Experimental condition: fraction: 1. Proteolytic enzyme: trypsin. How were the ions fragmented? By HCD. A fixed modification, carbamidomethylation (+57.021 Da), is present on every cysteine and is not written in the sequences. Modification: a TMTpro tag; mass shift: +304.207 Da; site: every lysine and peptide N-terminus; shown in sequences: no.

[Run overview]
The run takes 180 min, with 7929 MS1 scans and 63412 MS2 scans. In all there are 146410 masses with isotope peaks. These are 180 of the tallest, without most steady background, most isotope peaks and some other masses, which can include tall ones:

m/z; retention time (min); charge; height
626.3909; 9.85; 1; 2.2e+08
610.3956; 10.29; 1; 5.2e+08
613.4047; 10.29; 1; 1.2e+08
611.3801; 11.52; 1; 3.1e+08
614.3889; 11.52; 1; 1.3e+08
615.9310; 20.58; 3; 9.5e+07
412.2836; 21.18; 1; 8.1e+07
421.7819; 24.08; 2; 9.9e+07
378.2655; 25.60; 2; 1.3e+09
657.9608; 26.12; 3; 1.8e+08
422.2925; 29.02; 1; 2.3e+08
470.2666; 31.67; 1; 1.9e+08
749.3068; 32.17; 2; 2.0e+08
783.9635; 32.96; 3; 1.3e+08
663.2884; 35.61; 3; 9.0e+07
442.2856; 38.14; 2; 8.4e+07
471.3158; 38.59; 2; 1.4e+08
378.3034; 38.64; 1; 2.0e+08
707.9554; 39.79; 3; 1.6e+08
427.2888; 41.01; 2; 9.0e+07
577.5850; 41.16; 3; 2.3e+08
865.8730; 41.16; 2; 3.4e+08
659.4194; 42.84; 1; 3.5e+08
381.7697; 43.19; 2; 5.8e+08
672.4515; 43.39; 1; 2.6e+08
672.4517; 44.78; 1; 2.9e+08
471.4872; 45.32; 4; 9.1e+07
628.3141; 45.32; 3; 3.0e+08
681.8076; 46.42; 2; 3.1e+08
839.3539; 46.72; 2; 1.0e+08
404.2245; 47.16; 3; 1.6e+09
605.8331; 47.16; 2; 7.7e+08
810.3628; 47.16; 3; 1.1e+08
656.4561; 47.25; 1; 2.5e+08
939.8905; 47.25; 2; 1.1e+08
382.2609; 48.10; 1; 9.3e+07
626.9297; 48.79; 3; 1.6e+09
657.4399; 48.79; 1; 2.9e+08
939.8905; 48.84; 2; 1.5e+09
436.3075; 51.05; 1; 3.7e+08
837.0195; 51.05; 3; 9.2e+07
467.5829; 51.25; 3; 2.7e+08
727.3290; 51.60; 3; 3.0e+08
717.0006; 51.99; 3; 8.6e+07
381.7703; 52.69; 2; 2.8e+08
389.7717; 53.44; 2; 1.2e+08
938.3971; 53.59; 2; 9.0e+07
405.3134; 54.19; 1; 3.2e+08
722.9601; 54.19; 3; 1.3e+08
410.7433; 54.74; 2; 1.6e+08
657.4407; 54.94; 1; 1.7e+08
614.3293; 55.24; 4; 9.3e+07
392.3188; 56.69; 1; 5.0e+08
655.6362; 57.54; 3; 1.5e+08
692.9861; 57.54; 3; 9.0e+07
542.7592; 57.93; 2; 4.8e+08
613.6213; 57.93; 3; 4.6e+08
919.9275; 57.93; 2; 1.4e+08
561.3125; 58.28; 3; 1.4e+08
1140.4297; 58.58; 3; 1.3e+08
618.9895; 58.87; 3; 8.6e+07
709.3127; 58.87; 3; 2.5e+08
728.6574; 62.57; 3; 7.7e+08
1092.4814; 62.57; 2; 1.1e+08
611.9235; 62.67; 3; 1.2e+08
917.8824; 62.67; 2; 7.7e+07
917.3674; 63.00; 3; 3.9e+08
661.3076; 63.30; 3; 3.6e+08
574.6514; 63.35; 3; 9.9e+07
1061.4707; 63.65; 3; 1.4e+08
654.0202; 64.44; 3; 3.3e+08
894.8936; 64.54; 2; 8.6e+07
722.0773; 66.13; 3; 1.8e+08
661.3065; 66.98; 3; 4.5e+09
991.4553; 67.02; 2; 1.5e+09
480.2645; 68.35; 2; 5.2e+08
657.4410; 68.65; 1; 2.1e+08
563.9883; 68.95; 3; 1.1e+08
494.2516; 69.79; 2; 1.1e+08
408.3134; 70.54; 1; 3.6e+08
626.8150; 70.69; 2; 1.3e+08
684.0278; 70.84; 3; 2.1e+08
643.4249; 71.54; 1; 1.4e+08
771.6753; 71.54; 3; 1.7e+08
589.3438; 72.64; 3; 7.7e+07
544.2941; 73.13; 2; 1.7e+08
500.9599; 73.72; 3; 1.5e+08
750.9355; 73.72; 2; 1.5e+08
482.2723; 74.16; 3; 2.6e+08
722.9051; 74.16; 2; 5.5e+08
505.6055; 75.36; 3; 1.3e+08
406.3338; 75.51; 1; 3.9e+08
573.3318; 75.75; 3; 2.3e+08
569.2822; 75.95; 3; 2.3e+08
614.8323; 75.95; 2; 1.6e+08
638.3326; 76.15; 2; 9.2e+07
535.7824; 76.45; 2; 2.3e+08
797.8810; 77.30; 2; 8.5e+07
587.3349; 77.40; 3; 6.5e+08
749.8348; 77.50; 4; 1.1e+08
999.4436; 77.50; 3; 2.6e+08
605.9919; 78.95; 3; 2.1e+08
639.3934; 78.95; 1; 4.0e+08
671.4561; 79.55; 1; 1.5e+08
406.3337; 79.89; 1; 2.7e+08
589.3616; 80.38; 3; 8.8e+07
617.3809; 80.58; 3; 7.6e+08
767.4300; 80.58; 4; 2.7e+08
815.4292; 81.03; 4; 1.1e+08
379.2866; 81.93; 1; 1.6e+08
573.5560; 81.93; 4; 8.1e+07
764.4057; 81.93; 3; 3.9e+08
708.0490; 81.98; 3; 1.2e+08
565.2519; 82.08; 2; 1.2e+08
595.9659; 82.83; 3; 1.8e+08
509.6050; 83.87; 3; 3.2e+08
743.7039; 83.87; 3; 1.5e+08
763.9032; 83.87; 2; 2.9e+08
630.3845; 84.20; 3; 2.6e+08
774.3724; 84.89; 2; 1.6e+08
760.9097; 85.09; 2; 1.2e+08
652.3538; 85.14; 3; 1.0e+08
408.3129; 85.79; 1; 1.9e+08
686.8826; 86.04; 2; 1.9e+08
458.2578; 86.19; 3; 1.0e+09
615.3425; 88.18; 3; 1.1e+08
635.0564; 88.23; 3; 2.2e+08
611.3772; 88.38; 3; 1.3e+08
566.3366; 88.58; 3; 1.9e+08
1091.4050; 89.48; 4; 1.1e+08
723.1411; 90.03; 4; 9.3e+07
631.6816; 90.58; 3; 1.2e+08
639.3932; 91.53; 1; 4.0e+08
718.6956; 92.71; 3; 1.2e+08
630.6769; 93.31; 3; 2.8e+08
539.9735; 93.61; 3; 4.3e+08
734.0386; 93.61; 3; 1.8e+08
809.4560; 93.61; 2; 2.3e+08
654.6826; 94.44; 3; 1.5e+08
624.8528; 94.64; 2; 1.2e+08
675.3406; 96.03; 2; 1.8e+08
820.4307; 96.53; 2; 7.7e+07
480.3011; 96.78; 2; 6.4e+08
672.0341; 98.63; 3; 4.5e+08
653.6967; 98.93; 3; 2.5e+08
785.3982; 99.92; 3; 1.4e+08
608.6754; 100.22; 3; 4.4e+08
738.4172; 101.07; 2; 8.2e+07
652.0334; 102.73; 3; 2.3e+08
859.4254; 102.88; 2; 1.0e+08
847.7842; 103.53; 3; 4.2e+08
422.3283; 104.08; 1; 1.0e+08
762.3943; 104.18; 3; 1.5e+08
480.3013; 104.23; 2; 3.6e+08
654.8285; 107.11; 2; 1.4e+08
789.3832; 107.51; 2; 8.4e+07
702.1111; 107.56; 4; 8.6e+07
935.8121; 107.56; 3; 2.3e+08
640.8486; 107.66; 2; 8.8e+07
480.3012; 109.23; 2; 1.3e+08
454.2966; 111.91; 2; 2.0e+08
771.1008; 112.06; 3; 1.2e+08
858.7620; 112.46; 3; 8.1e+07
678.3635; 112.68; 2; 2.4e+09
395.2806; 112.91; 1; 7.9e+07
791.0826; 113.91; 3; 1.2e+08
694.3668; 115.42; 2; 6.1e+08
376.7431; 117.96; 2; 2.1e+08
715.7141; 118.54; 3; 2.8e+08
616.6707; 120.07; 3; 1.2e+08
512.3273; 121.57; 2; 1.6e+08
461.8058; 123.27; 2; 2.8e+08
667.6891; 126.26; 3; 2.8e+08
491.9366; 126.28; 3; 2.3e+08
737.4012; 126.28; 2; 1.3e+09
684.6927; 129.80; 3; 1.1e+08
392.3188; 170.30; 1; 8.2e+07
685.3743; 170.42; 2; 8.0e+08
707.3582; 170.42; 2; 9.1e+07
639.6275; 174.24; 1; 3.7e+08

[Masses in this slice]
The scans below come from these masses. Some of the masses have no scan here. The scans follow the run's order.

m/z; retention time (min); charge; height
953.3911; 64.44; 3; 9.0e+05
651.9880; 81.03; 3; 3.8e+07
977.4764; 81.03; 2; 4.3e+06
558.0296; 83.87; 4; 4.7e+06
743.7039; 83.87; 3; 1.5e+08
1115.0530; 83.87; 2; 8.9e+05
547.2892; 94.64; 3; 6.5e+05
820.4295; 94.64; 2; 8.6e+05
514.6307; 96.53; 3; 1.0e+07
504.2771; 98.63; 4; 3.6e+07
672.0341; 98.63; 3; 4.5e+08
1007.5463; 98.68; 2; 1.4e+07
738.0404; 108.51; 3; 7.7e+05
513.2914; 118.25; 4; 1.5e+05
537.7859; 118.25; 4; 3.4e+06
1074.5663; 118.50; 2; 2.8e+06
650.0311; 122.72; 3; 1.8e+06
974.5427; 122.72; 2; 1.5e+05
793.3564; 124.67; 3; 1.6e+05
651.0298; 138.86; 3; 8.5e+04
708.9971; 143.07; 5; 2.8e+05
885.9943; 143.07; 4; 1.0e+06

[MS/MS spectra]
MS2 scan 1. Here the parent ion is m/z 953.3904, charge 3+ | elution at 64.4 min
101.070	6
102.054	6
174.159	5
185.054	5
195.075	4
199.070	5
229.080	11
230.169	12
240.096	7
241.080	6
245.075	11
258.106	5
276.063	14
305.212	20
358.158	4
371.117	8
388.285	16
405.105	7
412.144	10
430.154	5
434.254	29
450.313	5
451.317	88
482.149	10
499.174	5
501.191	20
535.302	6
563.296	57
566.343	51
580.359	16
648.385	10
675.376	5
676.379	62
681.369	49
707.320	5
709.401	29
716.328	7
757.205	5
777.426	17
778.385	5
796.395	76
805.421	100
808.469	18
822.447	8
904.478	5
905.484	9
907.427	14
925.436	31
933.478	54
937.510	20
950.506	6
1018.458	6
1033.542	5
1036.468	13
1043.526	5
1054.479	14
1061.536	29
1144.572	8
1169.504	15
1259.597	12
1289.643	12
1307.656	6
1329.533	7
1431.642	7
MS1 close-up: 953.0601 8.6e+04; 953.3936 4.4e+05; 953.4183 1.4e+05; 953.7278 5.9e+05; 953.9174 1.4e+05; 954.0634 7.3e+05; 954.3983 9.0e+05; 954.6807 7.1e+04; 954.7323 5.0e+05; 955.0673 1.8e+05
Peptide matches:
#1 EELEQQT[Phospho]DGDCDEEDDDK (prob. 95%)
Peak assignments: imm Q = 101.070; imm E = 102.054; EQ-H2O internal = 240.096; DE internal = 245.075; EQ internal = 258.106; DC internal = 276.063; whole tag = 305.212; CDE internal = 405.105; b(1) = 434.254; y(1) = 451.317; a(2) = 535.302; b(2) = 563.296; y(2) = 566.343; a(3) = 648.385; b(3) = 676.379; y(3) = 681.369; a(4) = 777.426; y(4)-H2O = 778.385; y(4) = 796.395; b(4) = 805.421; a(5) = 905.484; y(5)-H2O = 907.427; y(5) = 925.436; b(5) = 933.478; a(6) = 1033.542; y(6)-H2O = 1036.468; b(6)-H2O = 1043.526; y(6) = 1054.479; b(6) = 1061.536; b(7)-H3PO4 = 1144.572; y(7) = 1169.504; b(8)-H3PO4 = 1259.597; y(8) = 1329.533; b(10)-H3PO4 = 1431.642

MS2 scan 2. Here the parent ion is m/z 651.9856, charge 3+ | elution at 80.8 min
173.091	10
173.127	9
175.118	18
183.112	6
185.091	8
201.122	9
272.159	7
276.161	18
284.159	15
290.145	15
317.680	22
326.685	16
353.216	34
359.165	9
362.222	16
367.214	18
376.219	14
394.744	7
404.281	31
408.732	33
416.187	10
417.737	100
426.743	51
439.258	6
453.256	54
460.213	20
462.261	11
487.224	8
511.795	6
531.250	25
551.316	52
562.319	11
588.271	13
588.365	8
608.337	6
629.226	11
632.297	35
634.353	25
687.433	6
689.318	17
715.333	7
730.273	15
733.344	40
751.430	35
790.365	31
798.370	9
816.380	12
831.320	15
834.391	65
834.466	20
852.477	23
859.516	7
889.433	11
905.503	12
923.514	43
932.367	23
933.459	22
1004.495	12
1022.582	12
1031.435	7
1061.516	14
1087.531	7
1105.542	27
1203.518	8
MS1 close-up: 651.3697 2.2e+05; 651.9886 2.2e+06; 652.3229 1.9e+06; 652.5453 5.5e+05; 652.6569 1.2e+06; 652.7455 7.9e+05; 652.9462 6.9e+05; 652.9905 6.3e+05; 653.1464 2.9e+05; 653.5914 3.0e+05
Peptide matches:
#1 VM[Oxidation]TVTAVTTTATS[Phospho]DR (prob. 95%)
Peak assignments: TA internal = 173.091; TV-CO internal = 173.127; y(1) = 175.118; TV-H2O internal = 183.112; TV internal = 201.122; VTA internal = 272.159; y(2) = 290.145; y(3)-H3PO4 = 359.165; b(1) = 404.281; y(4)-H3PO4 = 460.213; y(5)-H3PO4 = 531.250; b(2) = 551.316; b(3)-CH4SO = 588.365; y(5) = 629.226; y(6)-H3PO4 = 632.297; b(3)-H2O = 634.353; b(4)-CH4SO = 687.433; y(6) = 730.273; y(7)-H3PO4 = 733.344; b(4) = 751.430; y(7) = 831.320; y(8)-H3PO4 = 834.391; b(5)-H2O = 834.466; b(5) = 852.477; b(6)-CH4SO = 859.516; b(6)-H2O = 905.503; b(6) = 923.514; y(8) = 932.367; y(9)-H3PO4 = 933.459; y(10)-H3PO4 = 1004.495; b(7) = 1022.582; y(9) = 1031.435; y(11)-H3PO4 = 1105.542; y(11) = 1203.518

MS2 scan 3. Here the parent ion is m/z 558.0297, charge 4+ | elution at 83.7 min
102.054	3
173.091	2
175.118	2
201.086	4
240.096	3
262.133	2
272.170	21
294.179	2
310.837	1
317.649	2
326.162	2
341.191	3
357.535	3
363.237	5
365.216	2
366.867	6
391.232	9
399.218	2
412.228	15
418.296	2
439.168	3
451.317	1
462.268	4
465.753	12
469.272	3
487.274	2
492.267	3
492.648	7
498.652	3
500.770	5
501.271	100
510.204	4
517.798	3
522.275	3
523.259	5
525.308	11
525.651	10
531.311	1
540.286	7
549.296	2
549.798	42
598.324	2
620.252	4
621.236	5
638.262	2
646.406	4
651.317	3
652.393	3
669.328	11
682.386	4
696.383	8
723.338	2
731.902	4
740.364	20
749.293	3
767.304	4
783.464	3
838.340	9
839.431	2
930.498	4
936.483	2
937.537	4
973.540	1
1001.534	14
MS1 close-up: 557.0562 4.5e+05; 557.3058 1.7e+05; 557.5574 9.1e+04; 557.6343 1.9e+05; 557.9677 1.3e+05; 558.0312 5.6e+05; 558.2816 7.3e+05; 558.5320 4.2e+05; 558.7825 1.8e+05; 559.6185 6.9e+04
Peptide matches:
#1 LLDHM[Oxidation]APPPVAEQAS[Phospho]PR (prob. 99%)
Peak assignments: imm E = 102.054; AE-CO internal = 173.091; y(1) = 175.118; AE internal = 201.086; y(2) = 272.170; PPV internal = 294.179; y(3)-H3PO4 = 341.191; PPVA internal = 365.216; PPPV internal = 391.232; y(4)-H3PO4 = 412.228; b(1) = 418.296; y(3) = 439.168; PPPVA internal = 462.268; b(5)(2+) = 465.753; b(6)-H2O(2+) = 492.267; b(6)(2+) = 501.271; y(4) = 510.204; y(5)-H3PO4 = 540.286; b(7)(2+) = 549.798; b(8)(2+) = 598.324; y(5)-H2O = 620.252; y(5)-NH3 = 621.236; y(5) = 638.262; b(3) = 646.406; y(6)-H3PO4 = 669.328; b(10)(2+) = 696.383; b(11)(2+) = 731.902; y(7)-H3PO4 = 740.364; y(6)-H2O = 749.293; y(6) = 767.304; b(4) = 783.464; y(7) = 838.340; y(8)-H3PO4 = 839.431; b(5) = 930.498; y(9)-H3PO4 = 936.483; b(6)-CH4SO = 937.537; a(6) = 973.540; b(6) = 1001.534

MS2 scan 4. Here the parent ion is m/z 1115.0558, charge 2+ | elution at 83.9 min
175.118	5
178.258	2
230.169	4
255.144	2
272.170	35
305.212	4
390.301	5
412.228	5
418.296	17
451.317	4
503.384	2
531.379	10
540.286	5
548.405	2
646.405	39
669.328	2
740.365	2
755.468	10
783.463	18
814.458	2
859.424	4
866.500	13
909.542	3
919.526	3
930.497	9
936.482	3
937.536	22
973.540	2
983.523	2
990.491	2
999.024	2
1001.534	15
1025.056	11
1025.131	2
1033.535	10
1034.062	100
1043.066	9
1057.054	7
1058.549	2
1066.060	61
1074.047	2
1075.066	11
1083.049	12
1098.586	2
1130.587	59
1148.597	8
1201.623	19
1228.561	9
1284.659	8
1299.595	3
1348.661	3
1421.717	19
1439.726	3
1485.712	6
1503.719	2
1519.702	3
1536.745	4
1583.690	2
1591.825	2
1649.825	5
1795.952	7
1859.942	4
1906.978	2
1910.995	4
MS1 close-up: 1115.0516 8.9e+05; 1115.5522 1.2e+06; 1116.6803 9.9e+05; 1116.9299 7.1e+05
Same neutral mass as scan 3, in a different charge state and at about the same time. Shared peaks include scan 3's b(1), b(3), b(4), b(5), b(6), y(1) and y(2).
Peptide matches:
#1 LLDHM[Oxidation]APPPVAEQAS[Phospho]PR (prob. 99%)
Peak assignments: y(1) = 175.118; y(2)-NH3 = 255.144; y(2) = 272.170; whole tag = 305.212; a(1) = 390.301; y(4)-H3PO4 = 412.228; b(1) = 418.296; a(2) = 503.384; b(2) = 531.379; y(5)-H3PO4 = 540.286; b(3) = 646.405; y(6)-H3PO4 = 669.328; y(7)-H3PO4 = 740.365; a(4) = 755.468; b(4) = 783.463; b(5)-CH4SO = 866.500; b(5) = 930.497; y(9)-H3PO4 = 936.482; b(6)-CH4SO = 937.536; a(6) = 973.540; b(6)-H2O = 983.523; b(6) = 1001.534; y(10)-H3PO4 = 1033.535; p-H3PO4(2+) = 1066.060; p-CH4SO(2+) = 1083.049; b(7) = 1098.586; y(11)-H3PO4 = 1130.587; y(12)-H3PO4 = 1201.623; y(11) = 1228.561; y(12) = 1299.595; y(13)-H3PO4 = 1348.661; y(14)-H3PO4 = 1485.712; y(14)-CH4SO = 1519.702; y(14) = 1583.690; b(12) = 1591.825; b(15)-H3PO4 = 1859.942

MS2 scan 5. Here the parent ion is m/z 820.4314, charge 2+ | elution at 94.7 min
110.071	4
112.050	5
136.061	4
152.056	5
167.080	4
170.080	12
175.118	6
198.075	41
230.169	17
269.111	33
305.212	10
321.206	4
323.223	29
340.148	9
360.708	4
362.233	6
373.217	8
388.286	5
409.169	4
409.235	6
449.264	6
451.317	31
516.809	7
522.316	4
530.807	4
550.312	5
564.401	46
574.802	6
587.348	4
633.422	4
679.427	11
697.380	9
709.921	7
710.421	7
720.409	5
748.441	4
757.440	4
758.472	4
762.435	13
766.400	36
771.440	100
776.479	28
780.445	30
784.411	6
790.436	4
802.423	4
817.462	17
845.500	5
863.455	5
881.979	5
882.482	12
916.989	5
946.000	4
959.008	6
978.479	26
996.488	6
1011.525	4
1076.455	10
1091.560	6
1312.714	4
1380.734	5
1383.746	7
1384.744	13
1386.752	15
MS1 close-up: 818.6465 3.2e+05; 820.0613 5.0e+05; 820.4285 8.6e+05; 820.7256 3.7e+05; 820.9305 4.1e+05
Peptide matches:
#1 GSTFS[Phospho]PDLK (prob. 99%)
Peak assignments: whole tag = 305.212; b(1) = 362.233; b(2) = 449.264; y(1) = 451.317; a(3) = 522.316; b(3) = 550.312; y(2) = 564.401; y(3) = 679.427; b(4) = 697.380; y(4)-H2O = 758.472; b(5)-H3PO4 = 766.400; p-H3PO4(2+) = 771.440; y(4) = 776.479; y(5)-H3PO4 = 845.500; b(6)-H3PO4 = 863.455; b(7)-H3PO4 = 978.479; b(7) = 1076.455; b(8)-H3PO4 = 1091.560

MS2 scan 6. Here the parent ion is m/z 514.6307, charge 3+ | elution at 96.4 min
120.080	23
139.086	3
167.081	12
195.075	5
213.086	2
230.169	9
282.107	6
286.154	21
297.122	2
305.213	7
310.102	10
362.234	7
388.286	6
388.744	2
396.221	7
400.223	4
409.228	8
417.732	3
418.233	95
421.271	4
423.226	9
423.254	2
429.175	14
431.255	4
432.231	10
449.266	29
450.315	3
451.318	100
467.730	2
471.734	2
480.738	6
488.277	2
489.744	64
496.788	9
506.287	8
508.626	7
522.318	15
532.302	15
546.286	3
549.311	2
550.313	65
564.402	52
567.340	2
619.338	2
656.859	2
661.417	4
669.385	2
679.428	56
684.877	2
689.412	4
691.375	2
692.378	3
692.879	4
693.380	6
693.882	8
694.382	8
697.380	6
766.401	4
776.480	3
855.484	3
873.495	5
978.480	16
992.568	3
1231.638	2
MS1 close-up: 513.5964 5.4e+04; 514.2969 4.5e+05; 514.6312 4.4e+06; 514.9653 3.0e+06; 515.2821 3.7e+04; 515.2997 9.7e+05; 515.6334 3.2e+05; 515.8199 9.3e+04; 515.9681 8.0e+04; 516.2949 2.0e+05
Compared with scan 5, the neutral mass is about 97.98 Da lighter. Shared peaks include scan 5's b(1), b(2), b(3), b(4), y(1), y(2), y(3) and y(4). Shifted by that mass: that scan's b(7) to 978.480.
Peptide matches:
#1 GSTFS[Dehydrated]PDLK (prob. 90%)
Peak assignments: imm F = 120.080; S[Dehydrated]P-CO internal = 139.086; S[Dehydrated]P internal = 167.081; PD internal = 213.086; S[Dehydrated]PD internal = 282.107; whole tag = 305.213; b(1) = 362.234; y(4)(2+) = 388.744; a(2) = 421.271; y(5)(2+) = 423.254; FS[Dehydrated]PD internal = 429.175; b(2)-H2O = 431.255; b(2) = 449.266; y(1) = 451.318; y(6)-NH3(2+) = 488.277; y(6)(2+) = 496.788; p-H2O(3+) = 508.626; a(3) = 522.318; b(3)-H2O = 532.302; b(3) = 550.313; y(2) = 564.402; y(3)-H2O = 661.417; a(4) = 669.385; y(3) = 679.428; b(4) = 697.380; b(5) = 766.401; y(4) = 776.480; b(7) = 978.480; y(6) = 992.568

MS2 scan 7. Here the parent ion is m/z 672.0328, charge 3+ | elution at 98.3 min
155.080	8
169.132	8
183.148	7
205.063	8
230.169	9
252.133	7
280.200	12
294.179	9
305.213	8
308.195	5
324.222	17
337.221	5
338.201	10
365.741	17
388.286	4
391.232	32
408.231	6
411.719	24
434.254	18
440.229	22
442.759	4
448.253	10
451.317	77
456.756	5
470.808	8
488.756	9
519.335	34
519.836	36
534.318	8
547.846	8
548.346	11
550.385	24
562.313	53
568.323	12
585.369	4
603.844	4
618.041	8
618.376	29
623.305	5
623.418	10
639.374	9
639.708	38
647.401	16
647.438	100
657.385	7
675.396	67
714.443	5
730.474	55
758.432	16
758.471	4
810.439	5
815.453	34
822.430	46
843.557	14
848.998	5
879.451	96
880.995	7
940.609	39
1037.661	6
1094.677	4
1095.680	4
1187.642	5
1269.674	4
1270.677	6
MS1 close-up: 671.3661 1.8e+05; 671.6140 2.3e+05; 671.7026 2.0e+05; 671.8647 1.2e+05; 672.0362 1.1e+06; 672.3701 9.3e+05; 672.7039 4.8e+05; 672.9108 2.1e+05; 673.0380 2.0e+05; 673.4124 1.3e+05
Peptide matches:
#1 EQIM[Oxidation]GPPIT[Phospho]PVK (prob. 99%)
Peak assignments: GP internal = 155.080; M[Oxidation]G internal = 205.063; GPP internal = 252.133; whole tag = 305.213; PPI internal = 308.195; y(3)(2+) = 324.222; y(4)-H3PO4(2+) = 365.741; b(1) = 434.254; y(1) = 451.317; y(6)-H3PO4(2+) = 470.808; y(7)-H3PO4(2+) = 519.335; y(7)-H3PO4(2+) isotope = 519.836; a(2) = 534.318; y(8)-H3PO4(2+) = 547.846; y(8)-H3PO4(2+) isotope = 548.346; y(2) = 550.385; b(2) = 562.313; y(7)(2+) = 568.323; p-H3PO4(3+) = 639.374; a(3) = 647.401; y(3) = 647.438; b(3)-H2O = 657.385; b(3) = 675.396; y(4)-H3PO4 = 730.474; b(4)-CH4SO = 758.432; y(4)-H2O = 810.439; b(5)-CH4SO = 815.453; b(4) = 822.430; y(5)-H3PO4 = 843.557; b(5) = 879.451; y(6)-H3PO4 = 940.609; y(7)-H3PO4 = 1037.661; y(8)-H3PO4 = 1094.677; y(8)-H3PO4 isotope = 1095.680; b(9)-H3PO4 = 1269.674; b(9)-H3PO4 isotope = 1270.677

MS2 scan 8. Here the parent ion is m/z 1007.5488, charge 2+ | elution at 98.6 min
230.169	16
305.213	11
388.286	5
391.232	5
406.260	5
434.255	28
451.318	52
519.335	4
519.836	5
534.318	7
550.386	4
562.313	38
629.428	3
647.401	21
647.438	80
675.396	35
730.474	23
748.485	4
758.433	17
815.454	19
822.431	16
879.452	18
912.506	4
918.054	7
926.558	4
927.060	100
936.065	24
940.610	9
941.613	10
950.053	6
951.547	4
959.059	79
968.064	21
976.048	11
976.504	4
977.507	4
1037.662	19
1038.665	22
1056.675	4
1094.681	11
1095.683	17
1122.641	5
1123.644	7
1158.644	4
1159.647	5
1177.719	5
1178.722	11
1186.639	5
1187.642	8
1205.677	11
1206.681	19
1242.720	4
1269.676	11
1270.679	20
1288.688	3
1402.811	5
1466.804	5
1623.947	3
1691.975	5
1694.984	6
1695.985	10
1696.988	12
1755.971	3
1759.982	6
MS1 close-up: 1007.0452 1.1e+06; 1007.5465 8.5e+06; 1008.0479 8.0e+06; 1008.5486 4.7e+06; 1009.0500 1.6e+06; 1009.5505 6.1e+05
Same neutral mass as scan 7, at another charge and at about the same time. Recurring here: scan 7's b(1), b(2), b(3), b(4), b(5), y(1), y(2) and y(3).
Peptide matches:
#1 EQIM[Oxidation]GPPIT[Phospho]PVK (prob. 98%)
Peak assignments: whole tag = 305.213; a(1) = 406.260; b(1) = 434.255; y(1) = 451.318; y(7)-H3PO4(2+) = 519.335; y(7)-H3PO4(2+) isotope = 519.836; a(2) = 534.318; y(2) = 550.386; b(2) = 562.313; y(3)-H2O = 629.428; a(3) = 647.401; y(3) = 647.438; b(3) = 675.396; y(4)-H3PO4 = 730.474; b(4)-CH4SO = 758.433; b(5)-CH4SO = 815.454; b(4) = 822.431; b(5) = 879.452; b(6)-CH4SO = 912.506; y(6)-H3PO4 = 940.610; y(6)-H3PO4 isotope = 941.613; b(6) = 976.504; b(6) isotope = 977.507; y(7)-H3PO4 = 1037.662; y(7)-H3PO4 isotope = 1038.665; y(8)-H3PO4 = 1094.681; b(8)-CH4SO = 1122.641; a(8) = 1158.644; a(8) isotope = 1159.647; b(8) = 1186.639; b(9)-H3PO4 = 1269.676

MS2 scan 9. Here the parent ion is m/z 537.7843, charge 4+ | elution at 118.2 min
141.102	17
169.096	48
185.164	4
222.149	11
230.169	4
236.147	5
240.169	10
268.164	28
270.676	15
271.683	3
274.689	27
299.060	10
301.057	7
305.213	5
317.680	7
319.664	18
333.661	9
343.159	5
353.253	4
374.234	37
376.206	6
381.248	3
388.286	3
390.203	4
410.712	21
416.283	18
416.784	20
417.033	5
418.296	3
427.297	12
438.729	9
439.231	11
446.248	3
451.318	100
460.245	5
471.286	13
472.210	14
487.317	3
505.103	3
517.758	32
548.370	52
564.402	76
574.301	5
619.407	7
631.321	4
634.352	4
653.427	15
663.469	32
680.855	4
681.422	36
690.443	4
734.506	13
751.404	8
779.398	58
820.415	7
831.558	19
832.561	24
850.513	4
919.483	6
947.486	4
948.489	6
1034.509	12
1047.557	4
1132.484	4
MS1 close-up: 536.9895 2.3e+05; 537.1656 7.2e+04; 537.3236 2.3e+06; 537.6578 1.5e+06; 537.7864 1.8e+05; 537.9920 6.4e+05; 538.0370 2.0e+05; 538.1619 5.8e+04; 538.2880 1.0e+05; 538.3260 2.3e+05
Peptide matches:
#1 IS[Phospho]M[Oxidation]ADVDLNVAAPK (prob. 98%)
Peak assignments: y(2)(2+) = 274.689; whole tag = 305.213; DLN internal = 343.159; b(1) = 418.296; y(1) = 451.318; b(2)-H3PO4 = 487.317; y(2) = 548.370; y(3) = 619.407; b(3)-H3PO4 = 634.352; y(4) = 690.443; b(5)-H3PO4 = 820.415; b(6)-H3PO4 = 919.483; b(7)-H3PO4 = 1034.509; b(7) = 1132.484

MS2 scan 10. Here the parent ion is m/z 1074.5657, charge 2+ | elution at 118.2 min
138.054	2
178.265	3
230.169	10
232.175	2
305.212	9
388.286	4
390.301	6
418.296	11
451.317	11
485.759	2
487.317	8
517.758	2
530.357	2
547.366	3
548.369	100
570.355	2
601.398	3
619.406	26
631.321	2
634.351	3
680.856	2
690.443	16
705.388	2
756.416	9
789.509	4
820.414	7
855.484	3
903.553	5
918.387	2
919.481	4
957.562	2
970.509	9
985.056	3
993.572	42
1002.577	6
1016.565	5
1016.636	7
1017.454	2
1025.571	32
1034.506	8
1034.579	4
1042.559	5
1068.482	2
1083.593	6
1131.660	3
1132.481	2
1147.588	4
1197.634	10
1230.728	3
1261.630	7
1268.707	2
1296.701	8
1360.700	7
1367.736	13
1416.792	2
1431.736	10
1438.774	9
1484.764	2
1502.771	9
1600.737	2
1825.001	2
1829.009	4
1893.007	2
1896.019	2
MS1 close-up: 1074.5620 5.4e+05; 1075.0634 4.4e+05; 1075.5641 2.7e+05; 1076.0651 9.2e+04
Same neutral mass as scan 9, in a different charge state and at about the same time. Shared peaks include that scan's b(1), b(7), y(1), y(2), y(3) and y(4).
Peptide matches:
#1 IS[Phospho]M[Oxidation]ADVDLNVAAPK (prob. 99%)
Peak assignments: whole tag = 305.212; a(1) = 390.301; b(1) = 418.296; y(1) = 451.317; b(2)-H3PO4 = 487.317; y(2)-H2O = 530.357; y(2) = 548.369; y(3)-H2O = 601.398; y(3) = 619.406; b(3)-H3PO4 = 634.351; y(4) = 690.443; b(4)-H3PO4 = 705.388; y(5) = 789.509; b(5)-H3PO4 = 820.414; y(6) = 903.553; b(5) = 918.387; b(6)-H3PO4 = 919.481; y(7) = 1016.636; b(6) = 1017.454; p-H3PO4(2+) = 1025.571; b(7)-H3PO4 = 1034.506; p-CH4SO(2+) = 1042.559; b(7)-CH4SO = 1068.482; y(8) = 1131.660; b(7) = 1132.481; b(8)-H3PO4 = 1147.588; y(9) = 1230.728; b(9)-H3PO4 = 1261.630; b(10)-H3PO4 = 1360.700; y(11) = 1416.792; b(11)-H3PO4 = 1431.736; b(12)-H3PO4 = 1502.771; b(12) = 1600.737

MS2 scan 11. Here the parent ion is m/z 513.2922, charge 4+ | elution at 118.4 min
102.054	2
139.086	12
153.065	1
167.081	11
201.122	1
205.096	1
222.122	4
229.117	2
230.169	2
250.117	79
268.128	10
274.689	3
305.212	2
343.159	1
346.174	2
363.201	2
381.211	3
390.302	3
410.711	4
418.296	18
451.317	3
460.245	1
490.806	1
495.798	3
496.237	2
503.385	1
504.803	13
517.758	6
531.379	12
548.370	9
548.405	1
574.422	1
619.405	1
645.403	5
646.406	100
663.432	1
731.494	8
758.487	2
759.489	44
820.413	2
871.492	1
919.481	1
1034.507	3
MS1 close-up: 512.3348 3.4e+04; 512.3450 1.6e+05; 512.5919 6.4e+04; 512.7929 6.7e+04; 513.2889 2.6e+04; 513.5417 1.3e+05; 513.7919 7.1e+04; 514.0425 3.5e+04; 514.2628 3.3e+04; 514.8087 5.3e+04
Peptide matches:
#1 IS[Dehydrated]M[Oxidation]ADVDLNVAAPK (prob. 35%)
#2 something unlisted (prob. 65%)
Peak assignments: y(2)(2+) = 274.689; whole tag = 305.212; a(1) = 390.302; b(1) = 418.296; y(1) = 451.317; y(2) = 548.370; y(3) = 619.405; b(5) = 820.413; b(6) = 919.481; b(7) = 1034.507

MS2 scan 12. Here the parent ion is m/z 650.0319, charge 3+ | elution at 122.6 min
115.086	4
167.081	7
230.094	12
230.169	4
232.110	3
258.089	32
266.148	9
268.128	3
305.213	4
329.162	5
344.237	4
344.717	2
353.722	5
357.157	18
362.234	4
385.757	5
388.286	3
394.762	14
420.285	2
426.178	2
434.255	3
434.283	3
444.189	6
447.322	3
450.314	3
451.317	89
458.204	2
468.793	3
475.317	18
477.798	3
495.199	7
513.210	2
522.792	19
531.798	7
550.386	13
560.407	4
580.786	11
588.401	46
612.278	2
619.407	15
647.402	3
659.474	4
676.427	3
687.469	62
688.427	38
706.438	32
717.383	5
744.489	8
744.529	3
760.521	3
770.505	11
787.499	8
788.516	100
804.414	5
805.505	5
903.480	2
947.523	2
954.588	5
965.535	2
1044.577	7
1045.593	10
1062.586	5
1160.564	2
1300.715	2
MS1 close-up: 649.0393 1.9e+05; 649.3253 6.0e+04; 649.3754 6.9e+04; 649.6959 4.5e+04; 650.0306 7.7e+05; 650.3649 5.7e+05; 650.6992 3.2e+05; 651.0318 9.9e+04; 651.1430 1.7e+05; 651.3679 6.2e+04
Peptide matches:
#1 GLLVTPCVSS[Phospho]VK (prob. 99%)
Peak assignments: PC-CO internal = 230.094; PC internal = 258.089; whole tag = 305.213; y(4)-H3PO4(2+) = 353.722; PCV internal = 357.157; b(1) = 362.234; PCVS internal = 444.189; a(2) = 447.322; y(1) = 451.317; VTPC internal = 458.204; b(2) = 475.317; y(7)-H3PO4(2+) = 531.798; y(2) = 550.386; a(3) = 560.407; y(7)(2+) = 580.786; b(3) = 588.401; y(3)-H3PO4 = 619.407; a(4) = 659.474; b(4) = 687.469; y(4)-H3PO4 = 706.438; y(3) = 717.383; a(5) = 760.521; b(5)-H2O = 770.505; b(5) = 788.516; y(4) = 804.414; y(5)-H3PO4 = 805.505; y(5) = 903.480; y(6)-H3PO4 = 965.535; b(7) = 1045.593; y(7)-H3PO4 = 1062.586; y(7) = 1160.564; b(10)-H3PO4 = 1300.715

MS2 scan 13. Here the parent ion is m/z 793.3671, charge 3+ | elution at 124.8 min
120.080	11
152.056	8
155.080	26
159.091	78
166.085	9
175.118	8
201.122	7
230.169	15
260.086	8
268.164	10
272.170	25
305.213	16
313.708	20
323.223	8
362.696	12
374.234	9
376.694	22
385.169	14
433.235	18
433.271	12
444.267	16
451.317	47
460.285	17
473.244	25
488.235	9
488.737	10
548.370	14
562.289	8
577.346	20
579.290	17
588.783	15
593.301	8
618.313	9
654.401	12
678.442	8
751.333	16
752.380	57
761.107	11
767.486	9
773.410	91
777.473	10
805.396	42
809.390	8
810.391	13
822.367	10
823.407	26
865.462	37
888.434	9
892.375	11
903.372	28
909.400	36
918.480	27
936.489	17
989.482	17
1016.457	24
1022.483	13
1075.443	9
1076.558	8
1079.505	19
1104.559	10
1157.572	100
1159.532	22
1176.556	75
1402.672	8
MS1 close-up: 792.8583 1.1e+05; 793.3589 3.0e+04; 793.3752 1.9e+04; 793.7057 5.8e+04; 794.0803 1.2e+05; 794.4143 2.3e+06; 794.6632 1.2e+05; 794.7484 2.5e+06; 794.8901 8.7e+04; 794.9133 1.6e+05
Peptide matches:
#1 S[Phospho]ATSGDIWPGLSAYDNSPR (prob. 45%)
#2 SATS[Phospho]GDIWPGLSAYDNSPR (prob. 25%)
#3 SAT[Phospho]SGDIWPGLSAYDNSPR (prob. 25%)
Peak assignments for the leading candidate: imm W = 159.091; y(1) = 175.118; SGD internal = 260.086; PGL internal = 268.164; y(2) = 272.170; whole tag = 305.213; y(4) = 473.244; y(11)(2+) = 588.783; y(6) = 751.333; b(6)-H3PO4 = 805.396; y(7) = 822.367; y(8)-NH3 = 892.375; b(6) = 903.372; y(8) = 909.400; b(7)-H3PO4 = 918.480; b(7) = 1016.457; y(9) = 1022.483; y(10) = 1079.505; b(8)-H3PO4 = 1104.559; y(11)-NH3 = 1159.532; y(11) = 1176.556

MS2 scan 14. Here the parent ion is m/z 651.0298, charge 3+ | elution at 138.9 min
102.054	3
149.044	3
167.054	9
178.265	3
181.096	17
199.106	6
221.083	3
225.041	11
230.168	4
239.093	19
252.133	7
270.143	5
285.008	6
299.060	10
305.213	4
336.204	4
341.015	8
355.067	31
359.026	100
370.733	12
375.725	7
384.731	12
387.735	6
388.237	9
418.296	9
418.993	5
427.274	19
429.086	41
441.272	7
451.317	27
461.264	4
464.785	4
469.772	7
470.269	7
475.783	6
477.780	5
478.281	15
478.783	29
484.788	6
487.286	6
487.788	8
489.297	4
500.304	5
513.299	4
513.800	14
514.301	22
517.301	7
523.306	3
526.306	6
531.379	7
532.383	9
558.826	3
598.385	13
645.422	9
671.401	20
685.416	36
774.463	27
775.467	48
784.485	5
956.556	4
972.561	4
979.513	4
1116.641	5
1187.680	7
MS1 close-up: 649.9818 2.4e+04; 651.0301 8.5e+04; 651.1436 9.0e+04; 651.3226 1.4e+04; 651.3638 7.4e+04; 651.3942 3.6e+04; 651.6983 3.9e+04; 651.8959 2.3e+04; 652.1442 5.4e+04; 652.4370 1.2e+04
Peptide matches:
#1 PSLS[Phospho]PLSTVSFK (prob. 98%)
Peak assignments: whole tag = 305.213; y(1) = 451.317; y(6)-H2O(2+) = 477.780; b(2) = 489.297; y(2) = 598.385; b(4)-H3PO4 = 671.401; y(3) = 685.416; y(4) = 784.485; y(6) = 972.561; b(6) = 979.513

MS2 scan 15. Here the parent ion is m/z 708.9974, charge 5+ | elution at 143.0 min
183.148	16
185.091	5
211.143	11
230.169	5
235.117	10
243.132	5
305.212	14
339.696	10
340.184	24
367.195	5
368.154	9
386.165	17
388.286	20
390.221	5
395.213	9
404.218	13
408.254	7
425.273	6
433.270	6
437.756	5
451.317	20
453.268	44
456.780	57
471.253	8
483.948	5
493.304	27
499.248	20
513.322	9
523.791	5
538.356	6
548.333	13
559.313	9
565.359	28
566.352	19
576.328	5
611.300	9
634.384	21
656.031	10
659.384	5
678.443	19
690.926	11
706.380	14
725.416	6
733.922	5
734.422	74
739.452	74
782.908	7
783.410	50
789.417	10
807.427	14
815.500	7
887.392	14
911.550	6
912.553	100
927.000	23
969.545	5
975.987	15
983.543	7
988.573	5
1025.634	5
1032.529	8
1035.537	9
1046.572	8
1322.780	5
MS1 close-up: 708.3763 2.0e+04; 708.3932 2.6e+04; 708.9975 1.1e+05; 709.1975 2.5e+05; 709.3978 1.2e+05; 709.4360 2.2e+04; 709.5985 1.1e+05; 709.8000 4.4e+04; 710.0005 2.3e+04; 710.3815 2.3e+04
Peptide matches:
#1 QGS[Phospho]FTIDKPSSNIPIELIPHINK (prob. 95%)
Peak assignments: IP-CO internal = 183.148; PS internal = 185.091; IP internal = 211.143; PH internal = 235.117; IE internal = 243.132; whole tag = 305.212; PIE internal = 340.184; PSSN internal = 386.165; y(4)(2+) = 408.254; b(1) = 433.270; y(1) = 451.317; IPIE internal = 453.268; y(5)(2+) = 456.780; y(10)(3+) = 493.304; PSSNI internal = 499.248; y(6)(2+) = 513.322; y(2)-NH3 = 548.333; b(3)-H3PO4 = 559.313; y(2) = 565.359; PIELI internal = 566.352; y(8)(2+) = 634.384; y(15)(3+) = 659.384; y(3) = 678.443; y(9)(2+) = 690.926; b(4)-H3PO4 = 706.380; b(8)-H3PO4(2+) = 734.422; y(10)(2+) = 739.452; b(8)(2+) = 783.410; b(5)-H3PO4 = 807.427; y(4) = 815.500; b(5)-H2O = 887.392; y(5) = 912.553; b(12)-H3PO4(2+) = 927.000; b(12)(2+) = 975.987; b(13)-H3PO4(2+) = 983.543; y(15)(2+) = 988.573; y(6) = 1025.634; b(13)(2+) = 1032.529; b(7)-H3PO4 = 1035.537

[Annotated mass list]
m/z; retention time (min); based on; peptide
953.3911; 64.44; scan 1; EELEQQT[Phospho]DGDCDEEDDDK
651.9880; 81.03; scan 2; VM[Oxidation]TVTAVTTTATS[Phospho]DR
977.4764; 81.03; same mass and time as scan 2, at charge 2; VM[Oxidation]TVTAVTTTATS[Phospho]DR
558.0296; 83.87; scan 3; LLDHM[Oxidation]APPPVAEQAS[Phospho]PR
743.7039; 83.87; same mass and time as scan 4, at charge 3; LLDHM[Oxidation]APPPVAEQAS[Phospho]PR
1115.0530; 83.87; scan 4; LLDHM[Oxidation]APPPVAEQAS[Phospho]PR
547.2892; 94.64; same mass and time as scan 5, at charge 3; GSTFS[Phospho]PDLK
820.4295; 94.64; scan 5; GSTFS[Phospho]PDLK
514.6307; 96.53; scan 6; GSTFS[Dehydrated]PDLK
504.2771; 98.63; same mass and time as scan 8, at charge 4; EQIM[Oxidation]GPPIT[Phospho]PVK
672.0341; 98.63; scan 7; EQIM[Oxidation]GPPIT[Phospho]PVK
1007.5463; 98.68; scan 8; EQIM[Oxidation]GPPIT[Phospho]PVK
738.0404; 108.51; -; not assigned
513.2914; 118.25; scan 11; IS[Dehydrated]M[Oxidation]ADVDLNVAAPK (only a guess)
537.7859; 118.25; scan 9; IS[Phospho]M[Oxidation]ADVDLNVAAPK
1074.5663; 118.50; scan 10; IS[Phospho]M[Oxidation]ADVDLNVAAPK
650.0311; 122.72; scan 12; GLLVTPCVSS[Phospho]VK
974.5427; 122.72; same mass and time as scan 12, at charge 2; GLLVTPCVSS[Phospho]VK
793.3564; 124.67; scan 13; S[Phospho]ATSGDIWPGLSAYDNSPR (site uncertain)
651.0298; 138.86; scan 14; PSLS[Phospho]PLSTVSFK
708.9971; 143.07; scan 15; QGS[Phospho]FTIDKPSSNIPIELIPHINK
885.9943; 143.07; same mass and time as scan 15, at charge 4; QGS[Phospho]FTIDKPSSNIPIELIPHINK